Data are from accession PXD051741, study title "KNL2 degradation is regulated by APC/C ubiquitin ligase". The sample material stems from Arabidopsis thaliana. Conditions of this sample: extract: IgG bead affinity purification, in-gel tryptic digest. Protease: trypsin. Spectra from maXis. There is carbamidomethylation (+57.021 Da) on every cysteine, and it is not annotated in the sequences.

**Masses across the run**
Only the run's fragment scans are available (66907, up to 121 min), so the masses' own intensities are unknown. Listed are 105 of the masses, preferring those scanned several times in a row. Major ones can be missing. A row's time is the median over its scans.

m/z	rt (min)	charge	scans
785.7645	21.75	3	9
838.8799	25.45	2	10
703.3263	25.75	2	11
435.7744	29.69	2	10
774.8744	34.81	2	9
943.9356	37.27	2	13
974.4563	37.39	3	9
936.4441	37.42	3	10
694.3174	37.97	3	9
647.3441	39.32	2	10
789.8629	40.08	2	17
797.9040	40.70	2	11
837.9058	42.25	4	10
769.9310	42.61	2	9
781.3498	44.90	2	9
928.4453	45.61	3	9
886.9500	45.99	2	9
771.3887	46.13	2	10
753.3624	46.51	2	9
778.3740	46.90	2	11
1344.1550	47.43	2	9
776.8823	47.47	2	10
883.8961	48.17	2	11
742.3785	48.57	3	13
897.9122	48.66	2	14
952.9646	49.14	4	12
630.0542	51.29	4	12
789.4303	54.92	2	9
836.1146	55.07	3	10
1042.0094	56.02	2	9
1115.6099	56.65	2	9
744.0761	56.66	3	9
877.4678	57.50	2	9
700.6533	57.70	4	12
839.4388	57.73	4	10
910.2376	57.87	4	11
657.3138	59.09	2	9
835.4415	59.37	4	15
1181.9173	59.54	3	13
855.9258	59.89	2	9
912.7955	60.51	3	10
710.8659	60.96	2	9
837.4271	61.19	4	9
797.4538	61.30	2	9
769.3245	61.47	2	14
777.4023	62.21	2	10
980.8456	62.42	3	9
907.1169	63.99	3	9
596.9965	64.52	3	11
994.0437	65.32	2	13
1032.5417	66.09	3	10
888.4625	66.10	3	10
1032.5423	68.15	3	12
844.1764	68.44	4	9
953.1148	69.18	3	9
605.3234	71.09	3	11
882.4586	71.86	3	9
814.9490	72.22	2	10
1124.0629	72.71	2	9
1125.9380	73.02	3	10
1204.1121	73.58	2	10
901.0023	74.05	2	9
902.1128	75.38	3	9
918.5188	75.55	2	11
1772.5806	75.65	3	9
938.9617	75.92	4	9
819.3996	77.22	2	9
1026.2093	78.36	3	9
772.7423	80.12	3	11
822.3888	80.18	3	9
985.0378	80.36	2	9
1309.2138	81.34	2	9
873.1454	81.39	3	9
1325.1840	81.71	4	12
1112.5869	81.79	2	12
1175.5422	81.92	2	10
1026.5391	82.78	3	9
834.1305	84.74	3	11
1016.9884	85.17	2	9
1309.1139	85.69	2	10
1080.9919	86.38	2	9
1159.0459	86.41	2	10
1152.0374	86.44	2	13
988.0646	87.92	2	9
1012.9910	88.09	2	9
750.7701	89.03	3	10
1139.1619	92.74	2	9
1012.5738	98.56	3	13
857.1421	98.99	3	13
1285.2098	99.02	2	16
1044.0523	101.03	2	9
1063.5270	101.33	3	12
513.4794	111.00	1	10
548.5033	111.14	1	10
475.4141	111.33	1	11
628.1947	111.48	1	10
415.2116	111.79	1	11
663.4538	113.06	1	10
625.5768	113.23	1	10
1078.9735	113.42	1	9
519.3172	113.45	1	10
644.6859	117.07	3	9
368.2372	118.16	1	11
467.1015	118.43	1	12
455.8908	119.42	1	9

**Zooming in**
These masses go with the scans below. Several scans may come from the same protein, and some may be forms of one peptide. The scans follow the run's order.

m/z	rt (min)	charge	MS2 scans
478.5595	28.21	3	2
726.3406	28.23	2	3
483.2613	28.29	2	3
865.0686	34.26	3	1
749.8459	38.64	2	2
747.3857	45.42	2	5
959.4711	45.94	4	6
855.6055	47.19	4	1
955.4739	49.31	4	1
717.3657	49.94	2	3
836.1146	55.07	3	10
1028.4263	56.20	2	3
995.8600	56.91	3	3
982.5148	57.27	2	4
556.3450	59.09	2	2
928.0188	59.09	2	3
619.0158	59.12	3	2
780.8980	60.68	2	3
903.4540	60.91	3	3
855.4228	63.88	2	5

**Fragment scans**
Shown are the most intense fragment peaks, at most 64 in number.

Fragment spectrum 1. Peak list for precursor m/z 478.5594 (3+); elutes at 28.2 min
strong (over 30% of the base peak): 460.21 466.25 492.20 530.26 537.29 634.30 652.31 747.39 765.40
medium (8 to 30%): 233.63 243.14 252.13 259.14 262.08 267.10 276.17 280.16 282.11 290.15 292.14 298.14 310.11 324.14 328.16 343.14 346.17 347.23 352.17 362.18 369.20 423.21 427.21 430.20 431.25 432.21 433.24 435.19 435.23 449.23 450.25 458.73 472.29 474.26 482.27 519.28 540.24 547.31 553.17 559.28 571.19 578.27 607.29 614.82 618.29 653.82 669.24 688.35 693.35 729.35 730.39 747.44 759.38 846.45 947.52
Interpretation: unidentified

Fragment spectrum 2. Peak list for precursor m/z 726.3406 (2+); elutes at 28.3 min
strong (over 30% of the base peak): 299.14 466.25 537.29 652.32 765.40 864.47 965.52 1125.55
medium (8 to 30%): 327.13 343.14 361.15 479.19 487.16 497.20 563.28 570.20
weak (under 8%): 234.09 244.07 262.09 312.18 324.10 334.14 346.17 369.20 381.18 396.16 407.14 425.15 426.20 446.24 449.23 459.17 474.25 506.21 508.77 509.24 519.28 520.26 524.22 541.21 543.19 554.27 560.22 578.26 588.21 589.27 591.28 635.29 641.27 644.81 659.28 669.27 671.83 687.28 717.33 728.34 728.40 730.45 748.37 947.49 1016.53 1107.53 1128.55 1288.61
Interpretation: YYCTVIDAPGHR
P(correct): 0.99
Protein: Elongation factor 1-alpha 1 (A1, P0DH99)
Ion assignments:
765.40,y7
537.29,y5
652.32,y6
965.52,y9
1125.55,y10
864.47,y8
299.14,a2
466.25,y4
487.16,b3
327.13,b2
570.20,b4-H2O
343.14,int CTV-H2O
563.28,y10^2
361.15,int CTV
669.27,b5-H2O
588.21,b4
659.28,a5
324.10,int YC
449.23,y4-NH3
1107.53,y10-H2O
369.20,y3
524.22,int YCTV
635.29,y6-NH3
520.26,y5-NH3
425.15,int YCT
262.09,int CT
554.27,y10-H2O^2
244.07,int CT-H2O
407.14,int YCT-H2O
687.28,b5
1288.61,y11
644.81,y11^2
459.17,a3
748.37,y7-NH3
234.09,int CT-CO
717.33,precursor-H2O^2
312.18,y2
560.22,a4

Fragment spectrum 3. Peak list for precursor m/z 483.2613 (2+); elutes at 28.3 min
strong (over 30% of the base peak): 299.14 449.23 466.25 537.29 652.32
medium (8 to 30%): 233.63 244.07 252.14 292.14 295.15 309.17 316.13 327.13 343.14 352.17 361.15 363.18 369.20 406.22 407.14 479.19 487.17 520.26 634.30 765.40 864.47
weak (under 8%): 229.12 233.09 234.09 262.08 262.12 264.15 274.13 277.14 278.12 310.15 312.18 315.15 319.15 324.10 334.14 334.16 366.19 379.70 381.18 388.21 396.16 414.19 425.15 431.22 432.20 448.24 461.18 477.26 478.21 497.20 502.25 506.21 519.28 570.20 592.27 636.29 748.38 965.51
Relative to scan 2, the neutral mass is about 486.16 Da lighter. The peaks in common include scan 2's y2, y3, y4, y5, y6, y7 and y8.
Interpretation: TVIDAPGHR
P(correct): 0.99
Protein: Elongation factor 1-alpha 1 (A1, P0DH99)
Ion assignments:
537.29,y5
466.25,y4
652.32,y6
449.23,y4-NH3
369.20,y3
765.40,y7
352.17,y3-NH3
292.14,int PGH
520.26,y5-NH3
295.15,y2-NH3
233.63,y4^2
864.47,y8
634.30,y6-H2O
363.18,int APGH
312.18,y2
965.51,precursor
229.12,int ID
448.24,y4-H2O
748.38,y7-NH3

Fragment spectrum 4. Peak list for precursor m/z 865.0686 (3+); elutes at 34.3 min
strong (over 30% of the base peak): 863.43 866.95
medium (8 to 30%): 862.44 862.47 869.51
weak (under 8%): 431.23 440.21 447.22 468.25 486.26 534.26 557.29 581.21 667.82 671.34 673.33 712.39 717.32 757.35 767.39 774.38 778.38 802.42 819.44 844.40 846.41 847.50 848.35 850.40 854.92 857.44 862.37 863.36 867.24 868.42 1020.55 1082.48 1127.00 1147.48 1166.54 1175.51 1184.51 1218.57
Interpretation: LLNSSTYHYSPAIDDDQNQQQR
P(correct): 0.60
Close rivals: another sequence or form (confidence 0.40)
Protein: Probable serine/threonine-protein kinase WNK5 (WNK5, Q9SCU5), if the peptide is right
Ion assignments:
673.33,y5
1166.54,b10
431.23,y3
1175.51,y20-NH3^2
1127.00,y19^2
667.82,b12^2

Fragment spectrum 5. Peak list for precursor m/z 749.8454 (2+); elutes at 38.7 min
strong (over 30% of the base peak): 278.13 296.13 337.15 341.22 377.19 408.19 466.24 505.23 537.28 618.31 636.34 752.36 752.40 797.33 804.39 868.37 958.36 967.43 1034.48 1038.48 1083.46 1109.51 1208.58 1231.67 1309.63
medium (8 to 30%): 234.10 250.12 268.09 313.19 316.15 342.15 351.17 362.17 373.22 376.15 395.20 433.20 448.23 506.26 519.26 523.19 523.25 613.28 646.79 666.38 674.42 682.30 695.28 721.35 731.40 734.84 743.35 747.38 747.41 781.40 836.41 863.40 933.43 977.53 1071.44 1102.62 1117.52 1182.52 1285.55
Interpretation: unknown

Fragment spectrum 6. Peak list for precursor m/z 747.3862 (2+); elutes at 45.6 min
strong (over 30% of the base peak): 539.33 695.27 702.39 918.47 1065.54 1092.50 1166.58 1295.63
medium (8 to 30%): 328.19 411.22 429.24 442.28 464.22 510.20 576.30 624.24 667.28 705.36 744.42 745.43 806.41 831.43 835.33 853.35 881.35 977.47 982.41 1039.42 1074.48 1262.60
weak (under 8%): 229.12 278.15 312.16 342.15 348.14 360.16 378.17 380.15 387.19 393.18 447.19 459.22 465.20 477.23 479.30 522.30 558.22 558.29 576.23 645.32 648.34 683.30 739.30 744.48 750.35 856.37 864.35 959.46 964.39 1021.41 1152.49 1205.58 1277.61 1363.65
Interpretation: VVETFSEYPPLGR
P(correct): 0.99
Protein: Elongation factor 1-alpha 1 (A1, P0DH99)
Ion assignments:
539.33,y5
918.47,y8
702.39,y6
1065.54,y9
1295.63,y11
1166.58,y10
831.43,y7
576.30,b5
411.22,b4-H2O
442.28,y4
429.24,b4
328.19,b3
1277.61,y11-H2O
558.29,b5-H2O
360.16,int ETF-H2O
522.30,y5-NH3
477.23,int VETF
645.32,b6-H2O
465.20,int ETFS
378.17,int ETF
229.12,int VE

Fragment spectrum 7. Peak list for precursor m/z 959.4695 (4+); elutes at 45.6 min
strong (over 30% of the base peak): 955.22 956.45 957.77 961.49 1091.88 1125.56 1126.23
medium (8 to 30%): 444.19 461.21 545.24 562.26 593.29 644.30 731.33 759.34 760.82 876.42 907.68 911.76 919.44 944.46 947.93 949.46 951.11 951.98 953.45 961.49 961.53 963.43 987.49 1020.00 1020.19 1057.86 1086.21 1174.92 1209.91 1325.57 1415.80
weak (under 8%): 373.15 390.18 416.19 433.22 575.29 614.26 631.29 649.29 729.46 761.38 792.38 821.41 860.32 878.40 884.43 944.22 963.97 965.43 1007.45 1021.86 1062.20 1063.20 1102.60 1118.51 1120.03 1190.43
Interpretation: GAANFTSQVIIM[Oxidation]NHPGQIGN[Deamidated]GYAPVLDCHTSHIAVK
P(correct): 0.35
Close rivals: GAANFTSQVIIM[Oxidation]N[Deamidated]HPGQIGNGYAPVLDCHTSHIAVK (confidence 0.05); another sequence or form (confidence 0.60)
Protein: Elongation factor 1-alpha 1 (A1, P0DH99), if the peptide is right
Ion assignments for the first candidate:
1125.56,y31^3
1091.88,y30^3
955.22,precursor-NH3^4
1020.19,y28^3
949.46,y26^3
461.21,b5
545.24,b6-NH3
759.34,b8-H2O
911.76,y25^3
444.19,b5-NH3
562.26,b6
876.42,b9
649.29,b7
631.29,b7-H2O
884.43,y16^2
1102.60,b11

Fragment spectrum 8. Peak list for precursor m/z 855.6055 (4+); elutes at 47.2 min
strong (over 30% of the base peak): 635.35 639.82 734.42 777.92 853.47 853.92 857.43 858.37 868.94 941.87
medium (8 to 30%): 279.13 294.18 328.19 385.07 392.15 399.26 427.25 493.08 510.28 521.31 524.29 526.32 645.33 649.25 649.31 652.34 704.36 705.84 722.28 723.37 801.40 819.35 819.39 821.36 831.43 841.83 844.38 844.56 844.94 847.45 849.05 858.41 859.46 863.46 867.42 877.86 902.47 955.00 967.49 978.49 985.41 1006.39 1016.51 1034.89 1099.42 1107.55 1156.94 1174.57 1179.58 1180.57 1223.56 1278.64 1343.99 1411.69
Interpretation: YGGDAGDRSPTHY[Phospho]PQAEEGEDEDEVNNLFK
P(correct): 0.65
Close rivals: YGGDAGDRS[Phospho]PTHYPQAEEGEDEDEVNNLFK (confidence 0.15); Y[Phospho]GGDAGDRSPTHYPQAEEGEDEDEVNNLFK (confidence 0.05)
Protein: Protein IWS1 homolog 1 (IWS1, F4ICK8)
Ion assignments for the first candidate:
635.35,y5
734.42,y6
941.87,b17^2
978.49,y8
1006.39,b18^2
1099.42,b20^2
863.46,y7
294.18,y2
841.83,b15^2
1156.94,b21^2
1034.89,b19^2
521.31,y4

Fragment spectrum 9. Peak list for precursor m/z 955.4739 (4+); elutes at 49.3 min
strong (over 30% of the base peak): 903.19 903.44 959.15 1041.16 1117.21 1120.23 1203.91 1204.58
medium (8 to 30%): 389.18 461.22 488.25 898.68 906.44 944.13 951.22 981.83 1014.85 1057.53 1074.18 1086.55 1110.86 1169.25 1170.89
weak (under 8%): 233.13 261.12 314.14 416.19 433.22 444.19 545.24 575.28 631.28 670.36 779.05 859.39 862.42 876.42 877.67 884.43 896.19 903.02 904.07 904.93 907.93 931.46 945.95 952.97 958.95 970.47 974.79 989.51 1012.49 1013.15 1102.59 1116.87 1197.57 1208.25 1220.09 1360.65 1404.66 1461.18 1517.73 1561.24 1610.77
Interpretation: GAANFTSQVIIMNHPGQIGN[Deamidated]GYAPVLDCHTSHIAVK
P(correct): 0.65
Close rivals: GAANFTSQVIIMN[Deamidated]HPGQIGNGYAPVLDCHTSHIAVK (confidence 0.20); another sequence or form (confidence 0.15)
Protein: Elongation factor 1-alpha 1 (A1, P0DH99)
Ion assignments for the first candidate:
1120.23,y31^3
906.44,y25^3
981.83,y27^3
1086.55,y30^3
389.18,int GYAP
951.22,precursor-NH3^4
944.13,y26^3
1014.85,y28^3
1169.25,y32^3
1057.53,y29^3
461.22,b5
876.42,b9
545.24,b6-NH3
444.19,b5-NH3
779.05,y22^3
989.51,b10
970.47,y18^2
575.28,y10-H2O^2
859.39,b9-NH3
1102.59,b11
631.28,b7-H2O
314.14,b4
433.22,a5

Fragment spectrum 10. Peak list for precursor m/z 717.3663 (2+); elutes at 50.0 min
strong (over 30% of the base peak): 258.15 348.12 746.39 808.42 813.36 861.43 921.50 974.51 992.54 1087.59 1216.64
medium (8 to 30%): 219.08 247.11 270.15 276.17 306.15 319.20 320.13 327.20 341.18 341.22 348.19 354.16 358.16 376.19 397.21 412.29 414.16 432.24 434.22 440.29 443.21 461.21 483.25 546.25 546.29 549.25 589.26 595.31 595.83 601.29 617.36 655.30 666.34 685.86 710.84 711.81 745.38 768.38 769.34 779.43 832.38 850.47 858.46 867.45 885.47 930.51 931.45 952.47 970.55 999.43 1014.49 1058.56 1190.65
Interpretation: not identified

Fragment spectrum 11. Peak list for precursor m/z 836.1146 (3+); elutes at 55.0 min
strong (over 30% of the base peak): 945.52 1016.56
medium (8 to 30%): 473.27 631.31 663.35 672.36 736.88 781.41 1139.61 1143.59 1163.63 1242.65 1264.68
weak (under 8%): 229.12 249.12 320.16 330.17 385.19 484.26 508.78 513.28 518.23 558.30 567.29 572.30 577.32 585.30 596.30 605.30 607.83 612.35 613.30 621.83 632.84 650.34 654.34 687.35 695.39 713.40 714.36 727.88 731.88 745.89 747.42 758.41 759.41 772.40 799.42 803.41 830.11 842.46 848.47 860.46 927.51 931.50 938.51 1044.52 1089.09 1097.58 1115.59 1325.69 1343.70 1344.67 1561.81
Interpretation: VETGMIKPGMVVTFAPTGLTTEVK
P(correct): 0.99
Protein: Elongation factor 1-alpha 1 (A1, P0DH99)
Ion assignments:
945.52,y9
1016.56,y10
473.27,y9^2
663.35,b13-H2O^2
1163.63,y11
672.36,b13^2
736.88,b14-H2O^2
1264.68,y12
631.31,b6
1139.61,y22^2
1143.59,b11
1242.65,b12
781.41,b15^2
508.78,y10^2
621.83,b12^2
572.30,b11^2
759.41,b7
1561.81,b15
747.42,y7
848.47,y8
830.11,precursor-H2O^3
772.40,b15-H2O^2
1044.52,b10
518.23,b5
229.12,b2
927.51,y9-H2O
613.30,b6-H2O
484.26,int PGMVV
1343.70,b13
1089.09,y21^2
1325.69,b13-H2O
632.84,y12^2
320.16,int TFA
938.51,y18^2
577.32,y5
745.89,b14^2
330.17,b3
249.12,int TF
585.30,int PGMVVT
385.19,int PGMV
1115.59,a11

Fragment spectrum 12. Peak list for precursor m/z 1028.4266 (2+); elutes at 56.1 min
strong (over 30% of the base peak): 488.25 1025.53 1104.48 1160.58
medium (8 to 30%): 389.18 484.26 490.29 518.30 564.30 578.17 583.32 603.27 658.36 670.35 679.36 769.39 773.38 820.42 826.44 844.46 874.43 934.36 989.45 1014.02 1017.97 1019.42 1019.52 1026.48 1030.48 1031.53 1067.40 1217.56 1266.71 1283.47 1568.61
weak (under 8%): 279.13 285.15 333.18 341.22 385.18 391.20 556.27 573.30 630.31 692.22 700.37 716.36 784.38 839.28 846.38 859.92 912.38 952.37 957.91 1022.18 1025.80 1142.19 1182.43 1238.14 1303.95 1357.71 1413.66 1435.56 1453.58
Interpretation: TMDDDNFIDDTGLDPSER
P(correct): 0.99
Protein: Protein IWS1 homolog 1 (IWS1, F4ICK8)
Ion assignments:
488.25,y4
1104.48,y10
603.27,y5
1568.61,b14
1217.56,y11
578.17,b5
1019.42,precursor-H2O^2
773.38,y7
989.45,y9
934.36,b8-H2O
1283.47,b11
874.43,y8
1067.40,b9
1182.43,b10
1453.58,b13
692.22,b6
952.37,b8
716.36,y6
391.20,y3
912.38,y16^2
839.28,b7
1435.56,b13-H2O

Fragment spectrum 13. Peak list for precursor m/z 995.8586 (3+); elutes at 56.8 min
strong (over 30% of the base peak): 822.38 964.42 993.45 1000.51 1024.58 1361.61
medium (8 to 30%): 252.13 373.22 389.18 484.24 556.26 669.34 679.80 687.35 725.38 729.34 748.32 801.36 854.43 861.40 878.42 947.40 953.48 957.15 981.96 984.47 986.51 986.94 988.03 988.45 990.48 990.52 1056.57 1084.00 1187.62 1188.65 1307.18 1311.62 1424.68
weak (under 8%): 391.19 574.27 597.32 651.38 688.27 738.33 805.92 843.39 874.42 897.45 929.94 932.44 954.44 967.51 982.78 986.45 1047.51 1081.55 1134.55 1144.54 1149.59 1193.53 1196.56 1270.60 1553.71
Interpretation: no confident match

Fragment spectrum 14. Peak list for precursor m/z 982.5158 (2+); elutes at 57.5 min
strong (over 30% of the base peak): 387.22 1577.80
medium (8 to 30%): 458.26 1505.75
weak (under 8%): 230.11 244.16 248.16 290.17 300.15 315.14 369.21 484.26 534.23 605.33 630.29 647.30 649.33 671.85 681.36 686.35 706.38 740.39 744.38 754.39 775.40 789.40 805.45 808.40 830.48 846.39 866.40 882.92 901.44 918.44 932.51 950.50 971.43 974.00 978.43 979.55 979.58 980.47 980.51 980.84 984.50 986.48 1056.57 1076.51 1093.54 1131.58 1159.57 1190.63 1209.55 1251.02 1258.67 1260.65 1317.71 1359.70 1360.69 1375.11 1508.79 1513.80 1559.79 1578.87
Interpretation: VETGM[Oxidation]IKPGMVVTFAPTGL
P(correct): 0.99
Protein: Elongation factor 1-alpha 1 (A1, P0DH99)
Ion assignments:
387.22,y4
1577.80,b15
458.26,y5
789.40,b15^2
706.38,y7
647.30,b6
605.33,y6
805.45,y8
1258.67,b12
775.40,b7
1317.71,y13
1513.80,b15-CH4SO
1559.79,b15-H2O
484.26,int PGMVV
671.85,b13-NH3^2
290.17,y3
369.21,y4-H2O
534.23,b5
1159.57,b11
974.00,precursor-NH3^2
1359.70,b13
1131.58,a11

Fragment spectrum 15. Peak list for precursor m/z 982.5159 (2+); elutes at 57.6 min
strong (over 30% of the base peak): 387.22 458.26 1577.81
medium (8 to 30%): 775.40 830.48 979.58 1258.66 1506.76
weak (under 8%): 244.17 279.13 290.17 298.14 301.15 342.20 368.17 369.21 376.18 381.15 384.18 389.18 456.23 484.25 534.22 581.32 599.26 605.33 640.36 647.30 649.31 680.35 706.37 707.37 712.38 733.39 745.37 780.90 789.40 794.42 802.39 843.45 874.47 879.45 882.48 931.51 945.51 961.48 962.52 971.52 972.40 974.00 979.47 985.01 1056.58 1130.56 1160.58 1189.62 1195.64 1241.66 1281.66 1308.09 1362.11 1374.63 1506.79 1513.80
Same precursor as scan 14 and at about the same time. Shared peaks include scan 14's b12, b15, b15^2, y3, y4, y5, y6 and y7.
Interpretation: VETGM[Oxidation]IKPGMVVTFAPTGL
P(correct): 0.90
Protein: Elongation factor 1-alpha 1 (A1, P0DH99)
Ion assignments:
387.22,y4
1577.81,b15
458.26,y5
1506.76,b14
1258.66,b12
775.40,b7
605.33,y6
974.00,precursor-NH3^2
789.40,b15^2
369.21,y4-H2O
706.37,y7
1513.80,b15-CH4SO
745.37,b14-NH3^2
647.30,b6
680.35,b13^2
290.17,y3
534.22,b5
1189.62,y12
879.45,b17-H2O^2
456.23,b9-H2O^2
780.90,b15-NH3^2

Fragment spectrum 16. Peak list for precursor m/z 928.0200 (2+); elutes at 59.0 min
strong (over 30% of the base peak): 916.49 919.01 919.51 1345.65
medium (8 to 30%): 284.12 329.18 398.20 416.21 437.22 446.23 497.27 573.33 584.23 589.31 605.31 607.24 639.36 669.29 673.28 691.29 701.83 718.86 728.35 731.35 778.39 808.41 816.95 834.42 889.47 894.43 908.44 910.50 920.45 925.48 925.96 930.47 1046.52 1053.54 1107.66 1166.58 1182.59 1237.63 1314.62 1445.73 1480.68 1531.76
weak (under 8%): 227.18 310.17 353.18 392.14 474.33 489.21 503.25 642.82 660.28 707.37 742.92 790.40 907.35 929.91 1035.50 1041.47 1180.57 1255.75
Interpretation: QLQTEFLDHGVLTLLK
P(correct): 0.60
Close rivals: another sequence or form (confidence 0.40)
Protein: Protein IWS1 homolog 1 (IWS1, F4ICK8), if the peptide is right
Ion assignments:
919.51,precursor-NH3^2
919.01,precursor-H2O^2
1255.75,y11
353.18,b3-NH3
474.33,y4
Probable second peptide in the scan: EVFEDAYSPTIEAVMR (2+), giving y5 605.31, b6 691.29, y8 916.49, y10 1166.58, y11 1237.63

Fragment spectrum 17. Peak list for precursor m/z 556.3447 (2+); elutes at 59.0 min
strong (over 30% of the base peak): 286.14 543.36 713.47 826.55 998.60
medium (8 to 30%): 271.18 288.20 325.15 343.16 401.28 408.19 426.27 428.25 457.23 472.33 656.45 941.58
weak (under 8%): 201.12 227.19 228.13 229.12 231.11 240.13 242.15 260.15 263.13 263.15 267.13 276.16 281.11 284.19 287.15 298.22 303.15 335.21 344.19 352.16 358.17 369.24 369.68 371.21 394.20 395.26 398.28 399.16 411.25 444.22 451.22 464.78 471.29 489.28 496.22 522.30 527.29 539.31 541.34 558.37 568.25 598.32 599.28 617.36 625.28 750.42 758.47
Interpretation: IGDLGLAAILR
P(correct): 0.99
Protein: Probable serine/threonine-protein kinase WNK5 (WNK5, Q9SCU5) (or a close relative)
Ion assignments:
713.47,y7
543.36,y5
826.55,y8
998.60,y10
286.14,b3
656.45,y6
271.18,y2-NH3
941.58,y9
401.28,y3
472.33,y4
288.20,y2
343.16,int GDLG
242.15,int GLA
284.19,int LGL
471.29,y9^2
229.12,int DL

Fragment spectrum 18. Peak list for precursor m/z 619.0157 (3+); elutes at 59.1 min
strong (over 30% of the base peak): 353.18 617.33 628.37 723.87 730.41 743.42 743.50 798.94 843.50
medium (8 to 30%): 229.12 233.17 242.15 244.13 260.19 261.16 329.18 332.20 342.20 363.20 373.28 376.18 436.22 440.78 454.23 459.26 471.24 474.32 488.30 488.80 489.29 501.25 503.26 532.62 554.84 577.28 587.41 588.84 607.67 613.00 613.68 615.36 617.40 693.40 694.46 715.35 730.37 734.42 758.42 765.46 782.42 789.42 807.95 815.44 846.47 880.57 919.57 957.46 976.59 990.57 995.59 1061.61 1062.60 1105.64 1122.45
Interpretation: QLQTEFLDHGVLTLLK
P(correct): 0.99
Protein: Protein IWS1 homolog 1 (IWS1, F4ICK8)
Ion assignments:
743.42,y13^2
798.94,y14-NH3^2
743.50,y7
353.18,b3-NH3
628.37,y11^2
376.18,int FLD
242.15,b2
260.19,y2
880.57,y8
440.78,y8^2
554.84,y10^2
789.42,b14-H2O^2
957.46,b8-H2O
995.59,y9
587.41,y5
454.23,b4-NH3
613.00,precursor-H2O^3
734.42,y13-H2O^2
373.28,y3
474.32,y4
846.47,b15-NH3^2
489.29,y9-H2O^2

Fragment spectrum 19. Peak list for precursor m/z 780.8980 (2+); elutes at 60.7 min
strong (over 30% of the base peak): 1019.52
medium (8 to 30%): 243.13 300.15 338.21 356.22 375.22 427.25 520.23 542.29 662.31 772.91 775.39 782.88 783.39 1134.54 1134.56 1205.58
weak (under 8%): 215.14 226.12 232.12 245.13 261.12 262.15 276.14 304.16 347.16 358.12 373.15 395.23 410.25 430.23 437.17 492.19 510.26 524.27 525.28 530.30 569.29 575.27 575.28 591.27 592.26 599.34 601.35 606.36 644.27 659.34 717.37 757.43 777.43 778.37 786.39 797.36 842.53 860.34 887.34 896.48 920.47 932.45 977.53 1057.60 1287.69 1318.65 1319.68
Interpretation: ELLADPFLAATDER
P(correct): 0.99
Protein: Probable serine/threonine-protein kinase WNK5 (WNK5, Q9SCU5)
Ion assignments:
1019.52,y9
1205.58,y11
775.39,y7
542.29,b5
300.15,int LAD
338.21,b3-H2O
243.13,b2
520.23,y4
662.31,y6
356.22,b3
1134.54,y10
427.25,b4
215.14,a2
304.16,y2
510.26,y9^2
1318.65,y12
591.27,y5
524.27,b5-H2O

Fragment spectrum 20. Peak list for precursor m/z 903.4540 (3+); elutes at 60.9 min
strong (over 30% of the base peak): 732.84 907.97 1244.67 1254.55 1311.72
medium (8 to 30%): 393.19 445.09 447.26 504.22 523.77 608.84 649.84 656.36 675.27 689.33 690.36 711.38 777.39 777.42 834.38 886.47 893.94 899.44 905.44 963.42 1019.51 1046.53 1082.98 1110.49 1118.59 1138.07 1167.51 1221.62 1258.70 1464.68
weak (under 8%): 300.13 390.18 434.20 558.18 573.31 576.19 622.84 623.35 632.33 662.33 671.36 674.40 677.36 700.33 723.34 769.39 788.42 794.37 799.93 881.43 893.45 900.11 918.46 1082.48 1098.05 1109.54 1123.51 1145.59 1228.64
Interpretation: no reliable match

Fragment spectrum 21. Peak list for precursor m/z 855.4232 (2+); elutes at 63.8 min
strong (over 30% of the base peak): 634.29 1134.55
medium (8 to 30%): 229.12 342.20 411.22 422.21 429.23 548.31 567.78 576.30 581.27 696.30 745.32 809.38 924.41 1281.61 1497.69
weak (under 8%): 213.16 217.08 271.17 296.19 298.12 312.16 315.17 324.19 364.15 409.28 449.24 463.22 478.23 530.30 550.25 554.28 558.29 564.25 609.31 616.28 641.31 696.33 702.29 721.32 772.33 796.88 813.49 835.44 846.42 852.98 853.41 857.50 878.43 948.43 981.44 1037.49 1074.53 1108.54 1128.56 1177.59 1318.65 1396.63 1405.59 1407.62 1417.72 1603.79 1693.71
Interpretation: VLTDFPIDLDQYDR
P(correct): 0.99
Protein: Protein IWS1 homolog 1 (IWS1, F4ICK8)
Ion assignments:
1134.55,y9
342.20,int IDL
1497.69,y12
924.41,y7
576.30,b5
1281.61,y10
548.31,a5
581.27,y4
411.22,b4-H2O
429.23,b4
809.38,y6
567.78,y9^2
229.12,int ID
696.30,y5
846.42,precursor-H2O^2
213.16,b2
558.29,b5-H2O
641.31,y10^2
296.19,b3-H2O
1396.63,y11
364.15,int TDF
796.88,y13-H2O^2
564.25,y4-NH3
1037.49,y8
217.08,int TD
554.28,int PIDLD

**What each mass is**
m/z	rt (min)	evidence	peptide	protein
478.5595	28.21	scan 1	unlabelled	-
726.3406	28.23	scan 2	YYCTVIDAPGHR	A1
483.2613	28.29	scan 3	TVIDAPGHR	A1
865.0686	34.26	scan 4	LLNSSTYHYSPAIDDDQNQQQR (uncertain)	WNK5, if the peptide is right
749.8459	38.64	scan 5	unlabelled	-
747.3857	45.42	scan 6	VVETFSEYPPLGR	A1
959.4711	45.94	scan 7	GAANFTSQVIIM[Oxidation]NHPGQIGN[Deamidated]GYAPVLDCHTSHIAVK (only a guess)	A1, if the peptide is right
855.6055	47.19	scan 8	YGGDAGDRSPTHY[Phospho]PQAEEGEDEDEVNNLFK (site uncertain)	IWS1
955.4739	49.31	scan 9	GAANFTSQVIIMNHPGQIGN[Deamidated]GYAPVLDCHTSHIAVK (site uncertain)	A1
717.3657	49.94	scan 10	unlabelled	-
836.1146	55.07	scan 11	VETGMIKPGMVVTFAPTGLTTEVK	A1
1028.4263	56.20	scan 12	TMDDDNFIDDTGLDPSER	IWS1
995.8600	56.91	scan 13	unlabelled	-
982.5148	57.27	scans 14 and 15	VETGM[Oxidation]IKPGMVVTFAPTGL	A1
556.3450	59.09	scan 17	IGDLGLAAILR	WNK5 (or a close relative)
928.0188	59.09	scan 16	QLQTEFLDHGVLTLLK (uncertain)	IWS1, if the peptide is right
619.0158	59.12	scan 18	QLQTEFLDHGVLTLLK	IWS1
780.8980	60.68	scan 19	ELLADPFLAATDER	WNK5
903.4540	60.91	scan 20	unlabelled	-
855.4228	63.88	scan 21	VLTDFPIDLDQYDR	IWS1

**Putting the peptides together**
- Scans 2, 3, 6, 9, 11, 14 and 15: 6 peptides of Elongation factor 1-alpha 1 (A1, P0DH99). These scans cover residues 85-96, 255-278, 324-359 and 399-411 of its 449 residues. Scan 7 may belong here too.
- Scans 8, 12, 18 and 21: 4 peptides of Protein IWS1 homolog 1 (IWS1, F4ICK8). These scans cover residues 167-214, 275-290 and 313-326 of its 502 residues. Scan 16 may belong here too.
- Scans 17 and 19: 2 peptides of Probable serine/threonine-protein kinase WNK5 (WNK5, Q9SCU5). These scans cover residues 170-180 and 276-289 of its 549 residues. 1 of the peptides could also come from a close relative. Scan 4 may belong here too.